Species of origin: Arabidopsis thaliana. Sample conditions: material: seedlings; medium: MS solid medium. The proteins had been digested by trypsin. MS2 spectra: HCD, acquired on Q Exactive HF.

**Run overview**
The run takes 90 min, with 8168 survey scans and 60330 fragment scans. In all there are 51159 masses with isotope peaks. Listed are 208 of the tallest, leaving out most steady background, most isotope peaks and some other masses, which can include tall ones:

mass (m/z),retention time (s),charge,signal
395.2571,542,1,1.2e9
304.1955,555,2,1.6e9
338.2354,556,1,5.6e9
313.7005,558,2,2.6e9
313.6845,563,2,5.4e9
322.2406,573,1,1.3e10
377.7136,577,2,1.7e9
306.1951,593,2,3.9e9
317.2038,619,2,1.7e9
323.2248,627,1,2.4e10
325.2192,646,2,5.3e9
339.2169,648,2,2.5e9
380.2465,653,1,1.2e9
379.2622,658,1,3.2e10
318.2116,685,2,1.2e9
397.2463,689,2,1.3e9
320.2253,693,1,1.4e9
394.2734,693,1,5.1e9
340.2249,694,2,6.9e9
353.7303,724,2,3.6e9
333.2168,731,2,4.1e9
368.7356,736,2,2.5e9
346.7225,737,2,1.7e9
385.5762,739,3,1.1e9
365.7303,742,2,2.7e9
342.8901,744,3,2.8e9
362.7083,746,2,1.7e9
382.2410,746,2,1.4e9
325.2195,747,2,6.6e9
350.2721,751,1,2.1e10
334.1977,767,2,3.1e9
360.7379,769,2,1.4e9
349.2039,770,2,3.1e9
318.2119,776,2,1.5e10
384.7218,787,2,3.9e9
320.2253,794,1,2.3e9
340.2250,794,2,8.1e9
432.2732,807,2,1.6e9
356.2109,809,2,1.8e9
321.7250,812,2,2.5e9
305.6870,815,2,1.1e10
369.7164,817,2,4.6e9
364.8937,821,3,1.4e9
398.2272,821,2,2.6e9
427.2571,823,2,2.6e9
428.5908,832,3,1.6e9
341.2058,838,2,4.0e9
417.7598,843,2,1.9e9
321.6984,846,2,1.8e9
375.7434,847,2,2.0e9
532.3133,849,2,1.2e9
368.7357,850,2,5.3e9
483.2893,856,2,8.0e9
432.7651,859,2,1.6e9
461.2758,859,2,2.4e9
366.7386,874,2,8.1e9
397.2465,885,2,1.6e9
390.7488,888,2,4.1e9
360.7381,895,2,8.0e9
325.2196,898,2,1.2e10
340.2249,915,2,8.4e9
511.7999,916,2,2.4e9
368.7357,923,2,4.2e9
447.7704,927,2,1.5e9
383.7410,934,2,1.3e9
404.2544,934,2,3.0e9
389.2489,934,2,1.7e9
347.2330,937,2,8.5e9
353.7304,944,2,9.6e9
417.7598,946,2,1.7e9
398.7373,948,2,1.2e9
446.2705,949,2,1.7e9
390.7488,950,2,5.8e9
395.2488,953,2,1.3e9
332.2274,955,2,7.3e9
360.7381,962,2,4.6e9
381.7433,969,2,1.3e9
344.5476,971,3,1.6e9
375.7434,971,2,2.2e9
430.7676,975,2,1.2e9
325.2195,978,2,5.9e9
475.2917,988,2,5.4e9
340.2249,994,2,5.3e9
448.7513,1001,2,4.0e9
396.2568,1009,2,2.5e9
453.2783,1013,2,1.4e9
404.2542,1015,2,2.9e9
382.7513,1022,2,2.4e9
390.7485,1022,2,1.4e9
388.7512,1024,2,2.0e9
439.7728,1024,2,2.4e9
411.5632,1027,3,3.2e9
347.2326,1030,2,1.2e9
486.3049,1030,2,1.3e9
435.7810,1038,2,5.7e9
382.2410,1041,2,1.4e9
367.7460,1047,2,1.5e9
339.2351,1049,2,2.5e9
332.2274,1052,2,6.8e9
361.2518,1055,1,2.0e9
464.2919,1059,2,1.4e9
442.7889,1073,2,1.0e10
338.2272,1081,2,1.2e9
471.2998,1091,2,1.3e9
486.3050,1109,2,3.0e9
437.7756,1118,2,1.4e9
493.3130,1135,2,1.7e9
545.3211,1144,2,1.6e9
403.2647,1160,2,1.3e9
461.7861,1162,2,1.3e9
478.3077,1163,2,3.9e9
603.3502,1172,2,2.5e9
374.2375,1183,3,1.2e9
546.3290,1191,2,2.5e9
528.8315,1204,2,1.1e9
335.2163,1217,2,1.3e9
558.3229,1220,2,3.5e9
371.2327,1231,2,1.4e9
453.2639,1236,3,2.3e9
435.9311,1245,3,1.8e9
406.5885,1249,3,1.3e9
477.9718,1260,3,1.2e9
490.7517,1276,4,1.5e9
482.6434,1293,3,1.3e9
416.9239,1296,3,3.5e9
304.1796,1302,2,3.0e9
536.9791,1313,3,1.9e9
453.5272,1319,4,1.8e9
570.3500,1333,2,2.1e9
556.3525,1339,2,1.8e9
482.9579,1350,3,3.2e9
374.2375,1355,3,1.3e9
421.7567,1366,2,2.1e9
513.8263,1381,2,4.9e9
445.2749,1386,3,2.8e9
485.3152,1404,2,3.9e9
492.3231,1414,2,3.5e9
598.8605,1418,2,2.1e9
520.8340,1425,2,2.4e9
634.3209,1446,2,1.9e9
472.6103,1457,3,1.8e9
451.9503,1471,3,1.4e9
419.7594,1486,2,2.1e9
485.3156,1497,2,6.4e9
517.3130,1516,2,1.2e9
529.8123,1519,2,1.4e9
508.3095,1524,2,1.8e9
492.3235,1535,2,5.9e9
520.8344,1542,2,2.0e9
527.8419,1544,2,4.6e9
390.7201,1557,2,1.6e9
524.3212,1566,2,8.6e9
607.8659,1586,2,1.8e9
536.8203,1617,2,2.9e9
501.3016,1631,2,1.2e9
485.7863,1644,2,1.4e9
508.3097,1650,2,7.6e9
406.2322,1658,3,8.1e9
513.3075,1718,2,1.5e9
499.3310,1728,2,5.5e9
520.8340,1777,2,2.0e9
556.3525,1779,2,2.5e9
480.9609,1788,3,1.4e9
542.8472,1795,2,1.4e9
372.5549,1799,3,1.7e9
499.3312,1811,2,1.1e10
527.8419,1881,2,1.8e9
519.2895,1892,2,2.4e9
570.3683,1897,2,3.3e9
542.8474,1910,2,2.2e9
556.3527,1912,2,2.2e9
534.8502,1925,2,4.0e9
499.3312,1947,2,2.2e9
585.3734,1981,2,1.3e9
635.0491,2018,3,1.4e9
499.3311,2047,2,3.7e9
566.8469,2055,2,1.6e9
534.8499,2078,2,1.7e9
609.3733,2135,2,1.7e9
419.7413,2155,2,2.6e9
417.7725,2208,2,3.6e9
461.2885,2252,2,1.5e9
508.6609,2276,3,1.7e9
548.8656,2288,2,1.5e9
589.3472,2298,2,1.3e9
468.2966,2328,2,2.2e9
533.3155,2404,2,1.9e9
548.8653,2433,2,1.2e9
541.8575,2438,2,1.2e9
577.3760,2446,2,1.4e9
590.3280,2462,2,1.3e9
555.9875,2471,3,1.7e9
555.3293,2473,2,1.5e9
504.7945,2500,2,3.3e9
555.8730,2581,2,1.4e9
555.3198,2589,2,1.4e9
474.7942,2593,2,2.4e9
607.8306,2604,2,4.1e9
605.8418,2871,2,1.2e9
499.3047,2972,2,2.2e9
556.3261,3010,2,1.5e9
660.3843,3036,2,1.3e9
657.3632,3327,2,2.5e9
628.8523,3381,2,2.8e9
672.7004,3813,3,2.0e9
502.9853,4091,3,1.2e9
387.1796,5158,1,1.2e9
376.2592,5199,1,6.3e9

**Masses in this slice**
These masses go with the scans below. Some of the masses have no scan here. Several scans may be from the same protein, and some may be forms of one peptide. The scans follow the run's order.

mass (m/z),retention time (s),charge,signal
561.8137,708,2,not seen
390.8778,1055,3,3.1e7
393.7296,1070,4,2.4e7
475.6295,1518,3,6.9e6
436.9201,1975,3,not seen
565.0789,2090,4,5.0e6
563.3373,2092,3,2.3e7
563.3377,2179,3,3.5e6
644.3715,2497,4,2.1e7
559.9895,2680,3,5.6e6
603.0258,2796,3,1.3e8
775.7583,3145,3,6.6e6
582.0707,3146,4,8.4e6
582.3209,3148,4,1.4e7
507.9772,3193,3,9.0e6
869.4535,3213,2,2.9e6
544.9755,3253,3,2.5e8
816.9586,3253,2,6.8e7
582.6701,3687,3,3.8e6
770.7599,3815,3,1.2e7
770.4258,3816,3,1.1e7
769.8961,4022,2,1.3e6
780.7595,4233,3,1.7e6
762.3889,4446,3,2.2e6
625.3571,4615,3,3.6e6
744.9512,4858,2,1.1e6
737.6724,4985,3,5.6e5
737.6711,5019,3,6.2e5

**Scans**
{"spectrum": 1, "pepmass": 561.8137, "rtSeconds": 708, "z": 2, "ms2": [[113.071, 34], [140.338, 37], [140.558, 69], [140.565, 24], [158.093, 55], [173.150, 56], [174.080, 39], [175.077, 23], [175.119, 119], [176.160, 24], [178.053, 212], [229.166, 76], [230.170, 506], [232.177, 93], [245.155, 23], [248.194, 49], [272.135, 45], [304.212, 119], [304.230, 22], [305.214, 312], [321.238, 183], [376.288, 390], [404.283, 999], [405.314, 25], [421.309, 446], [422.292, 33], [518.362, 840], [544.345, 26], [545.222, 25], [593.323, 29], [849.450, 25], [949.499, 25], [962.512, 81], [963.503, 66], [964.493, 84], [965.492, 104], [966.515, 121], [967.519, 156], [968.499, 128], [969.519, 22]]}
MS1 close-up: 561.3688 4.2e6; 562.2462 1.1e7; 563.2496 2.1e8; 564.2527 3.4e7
Ranking:
  [+304.2071]-SSNAGQVR (prob. 30%)
  [+304.2071]-SNSQRAR (prob. 15%)
  something unlisted (prob. 55%)
Fragment matches (top candidate):
158.093 y1-NH3
175.119 y1
305.214 cleaved tag
593.323 b3
849.450 b6

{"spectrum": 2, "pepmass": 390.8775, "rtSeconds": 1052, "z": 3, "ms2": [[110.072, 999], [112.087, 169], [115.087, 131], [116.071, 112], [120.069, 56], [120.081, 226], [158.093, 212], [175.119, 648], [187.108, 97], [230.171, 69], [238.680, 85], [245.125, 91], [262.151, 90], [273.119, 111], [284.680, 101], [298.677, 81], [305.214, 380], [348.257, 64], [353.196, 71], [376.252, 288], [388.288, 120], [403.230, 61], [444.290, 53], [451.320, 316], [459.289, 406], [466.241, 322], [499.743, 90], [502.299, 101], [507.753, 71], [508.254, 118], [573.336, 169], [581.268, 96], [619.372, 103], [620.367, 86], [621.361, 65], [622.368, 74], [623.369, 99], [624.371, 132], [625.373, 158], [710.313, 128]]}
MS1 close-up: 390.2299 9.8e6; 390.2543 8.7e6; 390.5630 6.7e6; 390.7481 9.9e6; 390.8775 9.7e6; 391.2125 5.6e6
Ranking:
  [+304.2071]-REDGFSR (prob. 99%)
Fragment matches:
112.087 imm R-NH3
120.081 imm F
158.093 y1-NH3
175.119 y1
245.125 y2-NH3
262.151 y2
305.214 cleaved tag
353.196 b3++
466.241 y4
573.336 b2-NH3
581.268 y5
710.313 y6

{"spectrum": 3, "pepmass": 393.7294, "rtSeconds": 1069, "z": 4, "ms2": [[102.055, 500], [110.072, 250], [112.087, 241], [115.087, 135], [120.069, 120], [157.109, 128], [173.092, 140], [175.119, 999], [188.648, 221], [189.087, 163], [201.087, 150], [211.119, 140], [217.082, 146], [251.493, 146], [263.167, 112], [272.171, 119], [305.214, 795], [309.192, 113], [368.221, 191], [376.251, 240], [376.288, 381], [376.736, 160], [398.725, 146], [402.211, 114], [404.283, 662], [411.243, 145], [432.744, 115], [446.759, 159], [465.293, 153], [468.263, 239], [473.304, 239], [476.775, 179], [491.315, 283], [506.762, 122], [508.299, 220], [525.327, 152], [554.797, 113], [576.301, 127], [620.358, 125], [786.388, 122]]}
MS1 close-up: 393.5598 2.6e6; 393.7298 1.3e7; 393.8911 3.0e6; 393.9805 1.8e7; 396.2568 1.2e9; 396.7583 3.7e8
Ranking:
  [+304.2071]-VSEAEARPPRR (prob. 99%)
Fragment matches:
102.055 imm E
112.087 imm R-NH3
157.109 y1-H2O
173.092 int(EA-CO)
175.119 y1
189.087 int(SE-CO)
201.087 int(EA)
217.082 int(SE)
251.493 y6+++
263.167 y4++
305.214 cleaved tag
368.221 y6-NH3++
376.288 a1
376.736 y6++
404.283 b1
411.243 y3-NH3
432.744 y7-NH3++
468.263 y8-NH3++
473.304 b2-H2O
476.775 y8++
491.315 b2
508.299 y4-NH3
525.327 y4
576.301 y10-NH3++
620.358 b3

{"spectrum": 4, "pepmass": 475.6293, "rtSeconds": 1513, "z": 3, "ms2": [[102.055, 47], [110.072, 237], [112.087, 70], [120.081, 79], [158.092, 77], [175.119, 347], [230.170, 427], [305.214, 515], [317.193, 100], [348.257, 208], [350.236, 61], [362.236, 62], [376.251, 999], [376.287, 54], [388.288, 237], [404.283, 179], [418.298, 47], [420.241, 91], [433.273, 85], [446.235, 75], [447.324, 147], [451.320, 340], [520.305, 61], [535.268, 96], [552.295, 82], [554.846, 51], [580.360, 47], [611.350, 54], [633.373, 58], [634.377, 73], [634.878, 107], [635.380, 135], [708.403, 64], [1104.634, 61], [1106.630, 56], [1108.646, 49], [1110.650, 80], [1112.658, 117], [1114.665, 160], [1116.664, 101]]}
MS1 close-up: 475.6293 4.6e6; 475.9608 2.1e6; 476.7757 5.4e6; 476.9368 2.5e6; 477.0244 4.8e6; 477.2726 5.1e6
Ranking:
  [+304.2071]-LK[+304.2071]EEAAR (prob. 40%)
  [+304.2071]-K[+304.2071]IEEAAR (prob. 35%)
  something unlisted (prob. 25%)
Fragment matches (top candidate):
102.055 imm E
112.087 imm R-NH3
158.092 y1-NH3
175.119 y1
305.214 cleaved tag
317.193 y3
418.298 b1
446.235 y4
554.846 b4++

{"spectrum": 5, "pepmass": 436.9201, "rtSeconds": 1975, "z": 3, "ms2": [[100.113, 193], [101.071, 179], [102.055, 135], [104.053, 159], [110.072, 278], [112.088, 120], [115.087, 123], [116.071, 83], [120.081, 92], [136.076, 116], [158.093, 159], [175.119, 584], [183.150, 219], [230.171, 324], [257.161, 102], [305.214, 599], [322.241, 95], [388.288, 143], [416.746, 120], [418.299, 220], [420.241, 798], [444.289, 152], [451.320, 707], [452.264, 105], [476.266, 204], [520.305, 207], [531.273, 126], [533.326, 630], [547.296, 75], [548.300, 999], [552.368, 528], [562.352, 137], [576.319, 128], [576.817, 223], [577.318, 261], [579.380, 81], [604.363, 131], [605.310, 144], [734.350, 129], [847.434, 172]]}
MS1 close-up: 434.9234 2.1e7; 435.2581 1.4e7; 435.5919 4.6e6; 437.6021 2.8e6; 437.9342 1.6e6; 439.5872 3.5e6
Ranking:
  [+304.2071]-RIEEAMVR isolated at M+1 (prob. 99%)
Fragment matches:
102.055 imm E
104.053 imm M
112.088 imm R-NH3
158.093 y1-NH3
175.119 y1
257.161 y2-NH3
305.214 cleaved tag
416.746 b4++
452.264 b5++
476.266 y4
605.310 y5
734.350 y6
847.434 y7

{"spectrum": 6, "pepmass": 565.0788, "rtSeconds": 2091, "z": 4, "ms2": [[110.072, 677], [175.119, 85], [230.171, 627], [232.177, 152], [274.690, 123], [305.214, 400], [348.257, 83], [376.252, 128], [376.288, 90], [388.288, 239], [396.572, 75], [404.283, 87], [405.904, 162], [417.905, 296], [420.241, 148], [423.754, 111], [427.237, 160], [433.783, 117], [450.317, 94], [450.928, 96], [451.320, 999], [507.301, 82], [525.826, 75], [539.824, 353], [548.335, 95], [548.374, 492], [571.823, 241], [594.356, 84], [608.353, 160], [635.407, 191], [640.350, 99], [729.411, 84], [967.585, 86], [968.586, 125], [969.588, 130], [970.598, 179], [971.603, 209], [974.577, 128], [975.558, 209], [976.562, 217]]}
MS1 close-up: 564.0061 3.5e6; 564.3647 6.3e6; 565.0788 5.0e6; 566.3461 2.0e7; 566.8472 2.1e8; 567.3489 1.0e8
Ranking:
  [+304.2071]-EK[+304.2071]M[+15.9949]EHVEISPK[+304.2071] isolated at M+2 (prob. 99%)
Fragment matches:
110.072 imm H
274.690 y2++
305.214 cleaved tag
427.237 b5+++
433.783 b2++
451.320 y1
507.301 b3++
548.374 y2
571.823 b4++
635.407 y3
640.350 b5++

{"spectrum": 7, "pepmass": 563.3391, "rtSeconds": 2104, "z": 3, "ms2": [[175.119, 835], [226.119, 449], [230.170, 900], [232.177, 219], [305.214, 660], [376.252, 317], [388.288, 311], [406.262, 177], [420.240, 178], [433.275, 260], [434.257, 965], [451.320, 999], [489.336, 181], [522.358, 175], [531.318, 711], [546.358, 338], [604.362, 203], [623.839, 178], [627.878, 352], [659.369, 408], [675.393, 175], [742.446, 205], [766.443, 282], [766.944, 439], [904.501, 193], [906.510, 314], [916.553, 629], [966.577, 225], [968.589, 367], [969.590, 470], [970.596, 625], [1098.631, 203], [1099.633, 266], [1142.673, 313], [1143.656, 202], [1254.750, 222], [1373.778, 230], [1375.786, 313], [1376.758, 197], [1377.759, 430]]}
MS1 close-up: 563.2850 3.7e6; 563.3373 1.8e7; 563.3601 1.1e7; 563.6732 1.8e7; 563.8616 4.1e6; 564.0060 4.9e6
Ranking:
  [+304.2071]-EPQLPPK[+304.2071]DR (prob. 99%)
Fragment matches:
175.119 y1
305.214 cleaved tag
406.262 a1
434.257 b1
627.878 y8++
659.369 b3
742.446 int(PPK[+304.2071]D)
916.553 y5
1254.750 y8

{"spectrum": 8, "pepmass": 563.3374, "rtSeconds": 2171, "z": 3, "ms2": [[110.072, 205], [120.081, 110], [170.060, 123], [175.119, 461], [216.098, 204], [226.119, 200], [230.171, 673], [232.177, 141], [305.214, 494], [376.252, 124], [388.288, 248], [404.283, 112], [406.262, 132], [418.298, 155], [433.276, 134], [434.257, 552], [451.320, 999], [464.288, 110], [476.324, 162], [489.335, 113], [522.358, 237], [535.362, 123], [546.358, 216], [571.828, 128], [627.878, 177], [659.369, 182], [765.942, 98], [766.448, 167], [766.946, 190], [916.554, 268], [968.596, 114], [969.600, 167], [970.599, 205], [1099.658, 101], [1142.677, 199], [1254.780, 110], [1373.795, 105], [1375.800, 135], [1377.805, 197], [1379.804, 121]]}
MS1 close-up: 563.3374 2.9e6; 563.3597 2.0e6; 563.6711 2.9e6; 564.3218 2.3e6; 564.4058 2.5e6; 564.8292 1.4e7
The same precursor as scan 7. Shared peaks include that scan's b1, b3, y1, y5 and y8++.
Ranking:
  [+304.2071]-EPQLPPK[+304.2071]DR (prob. 95%)
Fragment matches:
175.119 y1
305.214 cleaved tag
406.262 a1
434.257 b1
627.878 y8++
659.369 b3
916.554 y5

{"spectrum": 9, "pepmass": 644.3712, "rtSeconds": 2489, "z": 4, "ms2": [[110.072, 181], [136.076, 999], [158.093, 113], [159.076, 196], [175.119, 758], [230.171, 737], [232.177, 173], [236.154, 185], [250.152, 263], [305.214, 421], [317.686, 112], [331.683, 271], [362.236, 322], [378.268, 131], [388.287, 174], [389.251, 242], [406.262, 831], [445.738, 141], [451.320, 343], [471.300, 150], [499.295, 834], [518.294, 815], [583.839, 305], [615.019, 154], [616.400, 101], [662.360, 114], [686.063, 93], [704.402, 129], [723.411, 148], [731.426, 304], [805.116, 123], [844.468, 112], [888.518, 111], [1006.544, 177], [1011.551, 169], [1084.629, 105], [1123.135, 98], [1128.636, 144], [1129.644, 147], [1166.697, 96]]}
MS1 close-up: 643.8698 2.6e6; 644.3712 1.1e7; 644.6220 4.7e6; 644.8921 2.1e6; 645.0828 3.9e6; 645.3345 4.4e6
Ranking: no confident match

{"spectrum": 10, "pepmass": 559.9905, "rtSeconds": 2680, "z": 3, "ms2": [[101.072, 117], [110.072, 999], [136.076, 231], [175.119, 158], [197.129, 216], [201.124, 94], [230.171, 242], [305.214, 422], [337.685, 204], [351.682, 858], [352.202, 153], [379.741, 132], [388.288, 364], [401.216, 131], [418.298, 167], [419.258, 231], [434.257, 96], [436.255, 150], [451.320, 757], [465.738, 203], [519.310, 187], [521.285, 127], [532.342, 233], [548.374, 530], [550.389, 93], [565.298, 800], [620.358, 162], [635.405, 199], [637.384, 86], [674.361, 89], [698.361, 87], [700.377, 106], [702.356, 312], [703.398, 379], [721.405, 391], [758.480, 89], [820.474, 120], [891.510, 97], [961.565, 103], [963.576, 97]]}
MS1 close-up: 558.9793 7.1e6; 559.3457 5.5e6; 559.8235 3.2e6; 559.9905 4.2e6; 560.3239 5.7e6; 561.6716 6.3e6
Ranking:
  [+304.2071]-MEHVEISPK[+304.2071] (prob. 99%)
Fragment matches:
110.072 imm H
201.124 int(IS)
305.214 cleaved tag
351.682 b3++
401.216 b4++
436.255 b1
451.320 y1
465.738 b5++
548.374 y2
565.298 b2
635.405 y3
674.361 a3
702.356 b3

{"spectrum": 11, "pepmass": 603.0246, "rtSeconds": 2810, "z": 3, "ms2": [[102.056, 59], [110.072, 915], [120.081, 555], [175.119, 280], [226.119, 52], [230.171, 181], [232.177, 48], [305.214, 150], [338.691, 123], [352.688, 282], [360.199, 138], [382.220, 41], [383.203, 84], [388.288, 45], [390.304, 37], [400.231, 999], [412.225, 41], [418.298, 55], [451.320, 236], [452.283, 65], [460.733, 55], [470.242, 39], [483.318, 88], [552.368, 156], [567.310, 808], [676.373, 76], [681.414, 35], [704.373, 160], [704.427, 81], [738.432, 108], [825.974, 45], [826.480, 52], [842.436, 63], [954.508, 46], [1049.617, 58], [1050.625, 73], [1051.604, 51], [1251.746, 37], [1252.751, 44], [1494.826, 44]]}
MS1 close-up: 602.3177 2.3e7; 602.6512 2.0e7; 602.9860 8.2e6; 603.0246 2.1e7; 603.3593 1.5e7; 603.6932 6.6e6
Ranking:
  [+304.2071]-IK[+304.2071]DVVEDPQR (prob. 90%)
Fragment matches:
102.056 imm E
175.119 y1
305.214 cleaved tag
382.220 y3-H2O
383.203 y3-NH3
390.304 a1
400.231 y3
418.298 b1
483.318 b3++
704.427 b7++
842.436 y7
Likely co-fragmented peptide: [+304.2071]-FDHFSEGETK[+304.2071], 3+, precursor 602.32. Ions: y1 451.320, y2 552.368, b2 567.310, y3 681.414, b3 704.373, y4 738.432, y6 954.508

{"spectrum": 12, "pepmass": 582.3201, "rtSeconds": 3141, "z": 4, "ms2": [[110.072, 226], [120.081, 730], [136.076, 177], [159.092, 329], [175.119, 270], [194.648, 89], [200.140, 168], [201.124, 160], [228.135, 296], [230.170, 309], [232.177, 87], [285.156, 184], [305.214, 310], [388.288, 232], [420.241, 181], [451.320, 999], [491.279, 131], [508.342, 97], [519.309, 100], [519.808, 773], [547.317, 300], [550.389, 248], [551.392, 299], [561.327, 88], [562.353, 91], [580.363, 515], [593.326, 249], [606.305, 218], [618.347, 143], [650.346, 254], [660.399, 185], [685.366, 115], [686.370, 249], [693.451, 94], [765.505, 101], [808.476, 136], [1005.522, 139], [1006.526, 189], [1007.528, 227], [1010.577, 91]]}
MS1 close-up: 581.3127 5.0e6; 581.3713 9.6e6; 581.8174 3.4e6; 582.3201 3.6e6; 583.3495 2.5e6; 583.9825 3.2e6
Ranking:
  [+304.2071]-DADK[+304.2071]M[+15.9949]NFADIEK[+304.2071] isolated at M+1 (prob. 99%)
Fragment matches:
120.081 imm F
305.214 cleaved tag
420.241 b1
451.320 y1
491.279 b2
519.808 b4++
562.353 y2-H2O
580.363 y2
593.326 b5++
606.305 b3
650.346 b6++
693.451 y3
808.476 y4

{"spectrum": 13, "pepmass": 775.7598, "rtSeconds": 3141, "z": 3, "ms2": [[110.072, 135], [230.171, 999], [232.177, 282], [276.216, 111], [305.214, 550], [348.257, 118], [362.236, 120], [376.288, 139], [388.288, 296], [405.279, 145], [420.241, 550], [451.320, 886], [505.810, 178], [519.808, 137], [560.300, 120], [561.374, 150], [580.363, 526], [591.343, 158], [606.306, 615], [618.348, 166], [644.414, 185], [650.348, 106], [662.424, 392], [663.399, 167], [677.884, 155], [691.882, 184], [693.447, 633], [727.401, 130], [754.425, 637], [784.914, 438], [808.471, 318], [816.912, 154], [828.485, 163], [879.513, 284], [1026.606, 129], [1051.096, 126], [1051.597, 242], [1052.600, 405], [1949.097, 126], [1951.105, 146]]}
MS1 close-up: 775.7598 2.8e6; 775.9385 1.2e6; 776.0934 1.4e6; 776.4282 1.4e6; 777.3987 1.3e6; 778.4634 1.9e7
Ranking:
  [+304.2071]-DADK[+304.2071]M[+15.9949]NFADIEK[+304.2071] (prob. 99%)
Fragment matches:
305.214 cleaved tag
420.241 b1
451.320 y1
519.808 b4++
580.363 y2
606.306 b3
650.348 b6++
693.447 y3
754.425 p-CH4SO+++
808.471 y4
816.912 b9++
879.513 y5

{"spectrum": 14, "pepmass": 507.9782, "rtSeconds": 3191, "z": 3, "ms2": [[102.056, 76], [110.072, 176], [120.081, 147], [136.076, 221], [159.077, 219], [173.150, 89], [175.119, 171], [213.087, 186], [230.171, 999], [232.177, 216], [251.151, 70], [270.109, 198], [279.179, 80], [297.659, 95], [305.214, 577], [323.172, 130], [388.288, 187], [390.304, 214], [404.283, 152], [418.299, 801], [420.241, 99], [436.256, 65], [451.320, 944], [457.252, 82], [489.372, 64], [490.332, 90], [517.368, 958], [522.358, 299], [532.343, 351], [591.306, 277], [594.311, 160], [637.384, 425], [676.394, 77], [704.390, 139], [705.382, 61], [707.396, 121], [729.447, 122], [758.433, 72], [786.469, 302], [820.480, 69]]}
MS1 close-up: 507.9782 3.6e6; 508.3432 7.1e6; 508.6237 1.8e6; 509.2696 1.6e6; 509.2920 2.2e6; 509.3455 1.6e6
Ranking:
  [+304.2071]-LNPELEAK[+304.2071] (prob. 90%)
  [+304.2071]-IVPDGVNAK[+304.2071] isolated at M+1 (prob. 5%)
Fragment matches (top candidate):
102.056 imm E
305.214 cleaved tag
390.304 a1
418.299 b1
451.320 y1
522.358 y2
532.343 b2
758.433 b4

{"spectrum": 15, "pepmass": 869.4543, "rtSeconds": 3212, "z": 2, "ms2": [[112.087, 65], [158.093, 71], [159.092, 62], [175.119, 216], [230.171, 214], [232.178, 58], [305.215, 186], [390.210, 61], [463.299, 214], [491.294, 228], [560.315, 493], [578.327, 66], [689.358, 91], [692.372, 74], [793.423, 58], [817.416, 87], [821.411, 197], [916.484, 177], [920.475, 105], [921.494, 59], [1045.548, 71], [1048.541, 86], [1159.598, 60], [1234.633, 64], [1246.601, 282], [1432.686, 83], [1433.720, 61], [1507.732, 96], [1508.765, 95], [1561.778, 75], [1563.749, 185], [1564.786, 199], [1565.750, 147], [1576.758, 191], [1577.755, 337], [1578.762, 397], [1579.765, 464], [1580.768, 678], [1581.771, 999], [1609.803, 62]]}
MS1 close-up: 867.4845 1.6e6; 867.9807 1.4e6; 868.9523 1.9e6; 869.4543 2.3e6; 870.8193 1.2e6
Ranking: unknown

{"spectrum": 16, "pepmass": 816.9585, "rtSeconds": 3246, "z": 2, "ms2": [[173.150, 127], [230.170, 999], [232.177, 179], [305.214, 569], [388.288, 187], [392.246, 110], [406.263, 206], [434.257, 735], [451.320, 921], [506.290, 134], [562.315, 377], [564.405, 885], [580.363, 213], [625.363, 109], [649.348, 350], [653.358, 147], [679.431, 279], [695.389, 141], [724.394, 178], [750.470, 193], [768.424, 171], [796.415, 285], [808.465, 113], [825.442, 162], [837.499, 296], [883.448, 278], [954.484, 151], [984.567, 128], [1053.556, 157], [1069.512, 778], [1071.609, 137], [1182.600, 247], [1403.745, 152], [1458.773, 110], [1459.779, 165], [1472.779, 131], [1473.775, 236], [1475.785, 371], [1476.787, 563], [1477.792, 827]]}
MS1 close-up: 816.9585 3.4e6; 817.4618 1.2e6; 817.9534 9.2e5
Ranking:
  [+304.2071]-EQSFSADLK[+304.2071] (prob. 99%)
Fragment matches:
305.214 cleaved tag
406.263 a1
434.257 b1
451.320 y1
562.315 b2
564.405 y2
649.348 b3
679.431 y3
750.470 y4
768.424 a4
796.415 b4
837.499 y5
883.448 b5
954.484 b6
984.567 y6
1069.512 b7
1071.609 y7
1182.600 b8

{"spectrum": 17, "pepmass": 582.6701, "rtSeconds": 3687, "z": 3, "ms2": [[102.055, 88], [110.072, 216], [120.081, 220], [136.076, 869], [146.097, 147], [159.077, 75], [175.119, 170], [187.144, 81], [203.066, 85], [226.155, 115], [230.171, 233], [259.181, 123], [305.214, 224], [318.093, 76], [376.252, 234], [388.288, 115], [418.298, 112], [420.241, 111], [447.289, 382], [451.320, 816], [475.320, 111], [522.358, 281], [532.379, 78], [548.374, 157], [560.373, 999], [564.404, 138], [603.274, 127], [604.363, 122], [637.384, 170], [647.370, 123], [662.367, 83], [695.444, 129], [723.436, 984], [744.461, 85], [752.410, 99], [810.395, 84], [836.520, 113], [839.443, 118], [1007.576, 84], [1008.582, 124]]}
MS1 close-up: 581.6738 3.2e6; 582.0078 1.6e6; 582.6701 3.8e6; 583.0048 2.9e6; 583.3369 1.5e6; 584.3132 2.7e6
Ranking:
  [+304.2071]-AALYLASDDAK[+304.2071] (prob. 99%)
Fragment matches:
136.076 imm Y
159.077 int(AS)
203.066 int(SD)
305.214 cleaved tag
318.093 int(SDD)
376.252 b1
447.289 b2
451.320 y1
522.358 y2
532.379 a3
560.373 b3
637.384 y3
695.444 a4
723.436 b4
752.410 y4
836.520 b5
839.443 y5

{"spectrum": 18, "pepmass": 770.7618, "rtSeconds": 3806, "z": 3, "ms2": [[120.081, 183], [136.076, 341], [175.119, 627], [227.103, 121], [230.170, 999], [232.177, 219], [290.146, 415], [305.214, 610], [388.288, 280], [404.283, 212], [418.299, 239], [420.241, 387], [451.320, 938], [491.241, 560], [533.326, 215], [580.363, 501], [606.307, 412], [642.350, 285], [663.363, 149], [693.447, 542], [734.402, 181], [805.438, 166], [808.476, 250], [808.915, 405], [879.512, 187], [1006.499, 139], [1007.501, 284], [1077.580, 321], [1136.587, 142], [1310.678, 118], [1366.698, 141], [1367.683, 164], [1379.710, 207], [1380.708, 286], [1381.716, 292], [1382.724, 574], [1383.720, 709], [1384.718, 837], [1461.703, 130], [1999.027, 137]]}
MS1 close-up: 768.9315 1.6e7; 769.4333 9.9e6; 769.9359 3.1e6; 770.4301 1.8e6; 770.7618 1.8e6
Ranking:
  [+304.2071]-DADK[+304.2071]MNFADIEK[+304.2071] isolated at M+1 (prob. 99%)
Fragment matches:
120.081 imm F
305.214 cleaved tag
420.241 b1
451.320 y1
580.363 y2
606.307 b3
642.350 b6++
693.447 y3
808.476 y4
808.915 b9++
879.512 y5

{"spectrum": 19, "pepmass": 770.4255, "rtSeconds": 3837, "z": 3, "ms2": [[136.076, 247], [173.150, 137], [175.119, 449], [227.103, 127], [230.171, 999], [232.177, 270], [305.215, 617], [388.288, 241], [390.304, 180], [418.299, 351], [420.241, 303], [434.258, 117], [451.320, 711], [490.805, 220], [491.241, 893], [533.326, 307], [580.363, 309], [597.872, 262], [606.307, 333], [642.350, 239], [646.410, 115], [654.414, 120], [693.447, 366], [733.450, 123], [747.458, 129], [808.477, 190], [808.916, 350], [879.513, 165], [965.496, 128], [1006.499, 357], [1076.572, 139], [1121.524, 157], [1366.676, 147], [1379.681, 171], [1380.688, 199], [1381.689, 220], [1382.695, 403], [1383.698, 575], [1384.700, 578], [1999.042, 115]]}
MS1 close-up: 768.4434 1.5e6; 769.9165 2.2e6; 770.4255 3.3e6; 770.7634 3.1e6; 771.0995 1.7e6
Compared with scan 13, this peptide measures about 16.00 Da lighter. Shared peaks include that scan's b1, b3, y1, y2, y3, y4 and y5. Moved by the same mass, divided by the ion's charge: that scan's b6++ to 642.350, b9++ to 808.916.
Ranking:
  [+304.2071]-DADK[+304.2071]MNFADIEK[+304.2071] (prob. 99%)
Fragment matches:
305.215 cleaved tag
420.241 b1
451.320 y1
580.363 y2
606.307 b3
642.350 b6++
693.447 y3
808.477 y4
808.916 b9++
879.513 y5
Likely co-fragmented peptide: [+304.2071]-IDITVSDAMNR, 2+, precursor 769.91. Ions: y1 175.119, y4 491.241, b2 533.326, b3 646.410, b4 747.458, y9 1006.499, y10 1121.524

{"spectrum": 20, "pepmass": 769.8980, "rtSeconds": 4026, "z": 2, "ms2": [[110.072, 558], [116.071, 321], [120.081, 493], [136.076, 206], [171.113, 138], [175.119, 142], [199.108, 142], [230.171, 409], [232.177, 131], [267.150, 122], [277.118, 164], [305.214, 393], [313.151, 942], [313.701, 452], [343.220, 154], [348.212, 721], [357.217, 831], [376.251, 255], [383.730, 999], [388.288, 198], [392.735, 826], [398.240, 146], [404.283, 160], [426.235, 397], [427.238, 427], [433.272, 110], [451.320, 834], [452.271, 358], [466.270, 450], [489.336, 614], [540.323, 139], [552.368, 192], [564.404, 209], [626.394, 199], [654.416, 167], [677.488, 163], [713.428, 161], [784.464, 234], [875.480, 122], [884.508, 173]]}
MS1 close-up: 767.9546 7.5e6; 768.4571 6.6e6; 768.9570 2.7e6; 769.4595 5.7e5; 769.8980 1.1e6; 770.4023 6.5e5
Ranking:
  [+304.2071]-ALHSAFFETDP (prob. 99%)
Fragment matches:
110.072 imm H
116.071 y1
120.081 imm F
305.214 cleaved tag
376.251 b1
383.730 b5-H2O++
392.735 b5++
466.270 b6++
489.336 b2
626.394 b3
713.428 b4
784.464 b5

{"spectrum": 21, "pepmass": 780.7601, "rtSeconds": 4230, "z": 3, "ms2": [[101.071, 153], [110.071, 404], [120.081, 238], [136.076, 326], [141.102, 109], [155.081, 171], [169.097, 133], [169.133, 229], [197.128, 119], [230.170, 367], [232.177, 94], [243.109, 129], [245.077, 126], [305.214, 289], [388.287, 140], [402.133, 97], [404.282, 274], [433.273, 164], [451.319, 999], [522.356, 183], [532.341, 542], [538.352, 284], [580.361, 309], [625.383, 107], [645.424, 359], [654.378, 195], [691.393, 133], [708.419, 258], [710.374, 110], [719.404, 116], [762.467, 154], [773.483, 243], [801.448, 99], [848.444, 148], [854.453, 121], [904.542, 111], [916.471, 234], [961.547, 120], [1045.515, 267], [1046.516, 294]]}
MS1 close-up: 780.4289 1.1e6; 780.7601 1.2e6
Ranking:
  [+304.2071]-GAVLQNQLDELDNSSK[+304.2071] isolated at M+1 (prob. 80%)
  [+304.2071]-GAVLQN[+0.9840]QLDELDNSSK[+304.2071] (prob. 10%)
Fragment matches (top candidate):
101.071 imm Q
305.214 cleaved tag
433.273 b2
451.319 y1
532.341 b3
538.352 y2
625.383 y3
645.424 b4
773.483 b5
854.453 y5

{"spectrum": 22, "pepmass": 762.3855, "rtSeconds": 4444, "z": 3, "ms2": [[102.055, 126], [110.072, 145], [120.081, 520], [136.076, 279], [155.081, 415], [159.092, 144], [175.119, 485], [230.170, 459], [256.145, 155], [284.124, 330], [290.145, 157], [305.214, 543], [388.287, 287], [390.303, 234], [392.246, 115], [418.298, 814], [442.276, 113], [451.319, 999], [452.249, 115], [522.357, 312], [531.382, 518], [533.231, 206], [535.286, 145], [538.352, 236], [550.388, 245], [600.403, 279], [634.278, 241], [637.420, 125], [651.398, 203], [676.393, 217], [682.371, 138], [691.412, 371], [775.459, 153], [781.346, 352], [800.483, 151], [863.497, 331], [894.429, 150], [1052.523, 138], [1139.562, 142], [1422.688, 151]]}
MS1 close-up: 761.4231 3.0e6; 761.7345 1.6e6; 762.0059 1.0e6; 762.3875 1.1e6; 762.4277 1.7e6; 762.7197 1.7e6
Ranking:
  [+304.2071]-ILC[+57.0215]ATPGESGTLFTGGEDR (prob. 99%)
Fragment matches:
102.055 imm E
120.081 imm F
175.119 y1
284.124 int(PGE)
290.145 y2
305.214 cleaved tag
390.303 a1
418.298 b1
531.382 b2
533.231 y5
634.278 y6
691.412 b3
781.346 y7
863.497 b5
894.429 y8

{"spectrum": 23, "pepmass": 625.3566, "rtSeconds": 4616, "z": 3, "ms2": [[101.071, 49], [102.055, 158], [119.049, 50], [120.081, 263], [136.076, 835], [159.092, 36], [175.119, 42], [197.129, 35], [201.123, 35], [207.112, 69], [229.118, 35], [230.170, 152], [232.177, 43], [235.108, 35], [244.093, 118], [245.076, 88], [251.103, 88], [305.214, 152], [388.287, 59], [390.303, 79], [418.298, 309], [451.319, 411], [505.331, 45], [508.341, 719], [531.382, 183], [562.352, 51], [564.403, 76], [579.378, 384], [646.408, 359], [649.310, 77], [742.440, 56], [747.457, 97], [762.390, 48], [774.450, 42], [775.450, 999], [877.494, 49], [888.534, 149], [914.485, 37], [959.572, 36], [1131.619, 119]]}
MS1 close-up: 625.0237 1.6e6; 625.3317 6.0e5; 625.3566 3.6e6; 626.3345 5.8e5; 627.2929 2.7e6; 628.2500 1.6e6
Ranking:
  [+304.2071]-IIDEIAGDYAGK[+304.2071] isolated at M+1 (prob. 99%)
Fragment matches:
102.055 imm E
136.076 imm Y
201.123 int(ID-CO)
207.112 int(YA-CO)
229.118 int(ID)
235.108 int(YA)
244.093 int(AGD)
245.076 int(DE)
305.214 cleaved tag
390.303 a1
418.298 b1
451.319 y1
508.341 y2
531.382 b2
562.352 y3-NH3
579.378 y3
646.408 b3
742.440 y4
747.457 a4
775.450 b4
888.534 b5
914.485 y6
959.572 b6
1131.619 b8

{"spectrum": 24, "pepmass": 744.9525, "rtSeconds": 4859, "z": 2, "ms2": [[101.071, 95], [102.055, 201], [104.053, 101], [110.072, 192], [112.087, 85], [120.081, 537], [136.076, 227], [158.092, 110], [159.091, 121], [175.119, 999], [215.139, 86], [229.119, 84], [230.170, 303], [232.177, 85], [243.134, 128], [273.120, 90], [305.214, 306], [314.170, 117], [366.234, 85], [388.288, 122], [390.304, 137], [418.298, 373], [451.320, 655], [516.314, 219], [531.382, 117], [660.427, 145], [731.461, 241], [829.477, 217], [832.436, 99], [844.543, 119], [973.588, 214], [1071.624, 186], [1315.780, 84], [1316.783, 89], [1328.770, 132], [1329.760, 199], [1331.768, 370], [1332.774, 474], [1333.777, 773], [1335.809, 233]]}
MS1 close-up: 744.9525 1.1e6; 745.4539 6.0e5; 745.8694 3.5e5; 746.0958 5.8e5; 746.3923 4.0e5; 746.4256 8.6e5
Ranking:
  [+304.2071]-LLEAIELIDR (prob. 99%)
Fragment matches:
102.055 imm E
112.087 imm R-NH3
158.092 y1-NH3
175.119 y1
273.120 y2-NH3
305.214 cleaved tag
314.170 int(LEA)
390.304 a1
418.298 b1
516.314 y4
531.382 b2
660.427 b3
731.461 b4
829.477 y7
844.543 b5
973.588 b6

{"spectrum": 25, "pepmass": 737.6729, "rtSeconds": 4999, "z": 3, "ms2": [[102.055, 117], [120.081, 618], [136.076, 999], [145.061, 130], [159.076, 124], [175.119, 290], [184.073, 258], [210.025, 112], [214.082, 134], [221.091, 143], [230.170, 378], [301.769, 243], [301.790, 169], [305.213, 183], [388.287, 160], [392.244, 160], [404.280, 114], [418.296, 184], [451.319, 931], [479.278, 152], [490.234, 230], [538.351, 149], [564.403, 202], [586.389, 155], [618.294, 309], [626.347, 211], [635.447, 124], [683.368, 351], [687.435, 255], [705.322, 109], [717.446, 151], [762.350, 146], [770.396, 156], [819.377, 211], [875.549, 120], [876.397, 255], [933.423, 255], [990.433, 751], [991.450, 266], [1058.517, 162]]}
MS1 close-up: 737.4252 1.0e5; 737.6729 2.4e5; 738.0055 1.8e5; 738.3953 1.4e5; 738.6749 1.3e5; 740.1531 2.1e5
Ranking:
  [+304.2071]-SSFGSSGSGYGGGGGSGAGSGNR (prob. 99%)
Fragment matches:
120.081 imm F
136.076 imm Y
145.061 int(GS)
175.119 y1
221.091 int(GY)
305.213 cleaved tag
392.244 b1
479.278 b2
490.234 y5
618.294 y7
626.347 b3
683.368 b4
705.322 y8
762.350 y9
770.396 b5
819.377 y10
876.397 y11
933.423 y12
990.433 y13
1058.517 b9

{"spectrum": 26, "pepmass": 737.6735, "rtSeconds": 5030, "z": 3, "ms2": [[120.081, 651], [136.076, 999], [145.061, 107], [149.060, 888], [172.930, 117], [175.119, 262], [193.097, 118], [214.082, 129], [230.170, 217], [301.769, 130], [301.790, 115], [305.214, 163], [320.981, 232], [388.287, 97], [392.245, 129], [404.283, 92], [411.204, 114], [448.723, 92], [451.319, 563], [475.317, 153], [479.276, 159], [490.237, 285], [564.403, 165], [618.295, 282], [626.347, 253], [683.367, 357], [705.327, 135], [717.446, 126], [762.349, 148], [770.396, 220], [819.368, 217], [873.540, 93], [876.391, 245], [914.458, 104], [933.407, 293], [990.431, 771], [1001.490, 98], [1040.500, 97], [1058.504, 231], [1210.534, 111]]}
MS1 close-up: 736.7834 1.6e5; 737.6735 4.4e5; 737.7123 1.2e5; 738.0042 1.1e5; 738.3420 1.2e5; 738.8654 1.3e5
Same precursor as scan 25. The peaks in common include scan 25's y5, y7, y8, y9, y10, y11, y12 and y13.
Ranking:
  [+304.2071]-SSFGSSGSGYGGGGGSGAGSGNR (prob. 99%)
Fragment matches:
120.081 imm F
136.076 imm Y
145.061 int(GS)
175.119 y1
305.214 cleaved tag
392.245 b1
479.276 b2
490.237 y5
618.295 y7
626.347 b3
683.367 b4
705.327 y8
762.349 y9
770.396 b5
819.368 y10
876.391 y11
914.458 b7
933.407 y12
990.431 y13
1001.490 b8
1040.500 b9-H2O
1058.504 b9

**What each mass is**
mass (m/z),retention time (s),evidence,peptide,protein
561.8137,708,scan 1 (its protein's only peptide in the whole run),[+304.2071]-SSNAGQVR (only a guess),"WHY2, if the peptide is right (rests on one peptide)"
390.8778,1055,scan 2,[+304.2071]-REDGFSR,CP29B (or a close relative)
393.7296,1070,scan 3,[+304.2071]-VSEAEARPPRR,CP29B
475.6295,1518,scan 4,[+304.2071]-LK[+304.2071]EEAAR (only a guess),-
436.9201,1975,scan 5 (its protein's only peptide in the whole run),[+304.2071]-RIEEAMVR isolated at M+1,Uncharacterized protein (A0A5S9X4W7) (rests on one peptide)
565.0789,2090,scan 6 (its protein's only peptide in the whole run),[+304.2071]-EK[+304.2071]M[+15.9949]EHVEISPK[+304.2071] isolated at M+2,Protein arginine methyltransferase NDUFAF7 (A0A178VC13) (rests on one peptide)
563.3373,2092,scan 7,[+304.2071]-EPQLPPK[+304.2071]DR,At5g55070
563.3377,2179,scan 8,[+304.2071]-EPQLPPK[+304.2071]DR,At5g55070
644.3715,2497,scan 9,no label,-
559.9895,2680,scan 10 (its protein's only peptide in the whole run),[+304.2071]-MEHVEISPK[+304.2071],Protein arginine methyltransferase NDUFAF7 (A0A178VC13) (rests on one peptide)
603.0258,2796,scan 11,[+304.2071]-IK[+304.2071]DVVEDPQR,At5g55070
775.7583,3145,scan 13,[+304.2071]-DADK[+304.2071]M[+15.9949]NFADIEK[+304.2071],At5g55070
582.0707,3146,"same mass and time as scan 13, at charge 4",[+304.2071]-DADK[+304.2071]M[+15.9949]NFADIEK[+304.2071],At5g55070
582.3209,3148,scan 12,[+304.2071]-DADK[+304.2071]M[+15.9949]NFADIEK[+304.2071] isolated at M+1,At5g55070
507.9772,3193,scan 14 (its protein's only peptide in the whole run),[+304.2071]-LNPELEAK[+304.2071],NUP214 (rests on one peptide)
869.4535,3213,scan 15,no label,-
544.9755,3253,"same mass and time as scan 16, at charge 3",[+304.2071]-EQSFSADLK[+304.2071],CP29B
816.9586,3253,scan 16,[+304.2071]-EQSFSADLK[+304.2071],CP29B
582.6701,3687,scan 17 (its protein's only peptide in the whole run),[+304.2071]-AALYLASDDAK[+304.2071],Alcohol dehydrogenase-like protein (Q9LW35) (rests on one peptide)
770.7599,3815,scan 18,[+304.2071]-DADK[+304.2071]MNFADIEK[+304.2071] isolated at M+1,At5g55070
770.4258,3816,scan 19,[+304.2071]-DADK[+304.2071]MNFADIEK[+304.2071],At5g55070
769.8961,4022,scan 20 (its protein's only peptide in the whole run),[+304.2071]-ALHSAFFETDP,AK2 (rests on one peptide)
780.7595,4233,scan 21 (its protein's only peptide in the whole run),[+304.2071]-GAVLQNQLDELDNSSK[+304.2071] isolated at M+1 (uncertain),T13M11.5 (rests on one peptide)
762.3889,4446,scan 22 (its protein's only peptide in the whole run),[+304.2071]-ILC[+57.0215]ATPGESGTLFTGGEDR,Uncharacterized protein At1g65030 (Q8H177) (rests on one peptide)
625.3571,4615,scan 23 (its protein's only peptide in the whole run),[+304.2071]-IIDEIAGDYAGK[+304.2071] isolated at M+1,GAT1 (rests on one peptide)
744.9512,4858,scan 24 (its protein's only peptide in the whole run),[+304.2071]-LLEAIELIDR,Uncharacterized protein (A0A5S9X4W7) (rests on one peptide)
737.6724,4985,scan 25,[+304.2071]-SSFGSSGSGYGGGGGSGAGSGNR,CP29B
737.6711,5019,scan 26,[+304.2071]-SSFGSSGSGYGGGGGSGAGSGNR,CP29B

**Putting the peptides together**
- Scans 2, 3, 16, 25 and 26: 4 peptides of RNA-binding protein CP29B, chloroplastic (CP29B, Q9ZUU4). These scans cover residues 84-92, 173-179, 183-205 and 277-287 of its 289 residues. 1 of the peptides could also come from a close relative.
- Scans 5 and 24: 2 peptides of Uncharacterized protein (At2g37400, A0A5S9X4W7). These scans cover residues 146-155 and 221-228 of its 333 residues.
- Scans 6 and 10: 2 peptides of Protein arginine methyltransferase NDUFAF7 (AXX17_At3g31350, A0A178VC13). These scans cover residues 308-318 of its 476 residues.
- Scans 7, 8, 11, 12, 13, 18 and 19: 3 peptides of Dihydrolipoyllysine-residue succinyltransferase component of 2-oxoglutarate dehydrogenase complex 1, mitochondrial (At5g55070, Q9FLQ4). These scans cover residues 226-234, 345-356 and 450-459 of its 464 residues.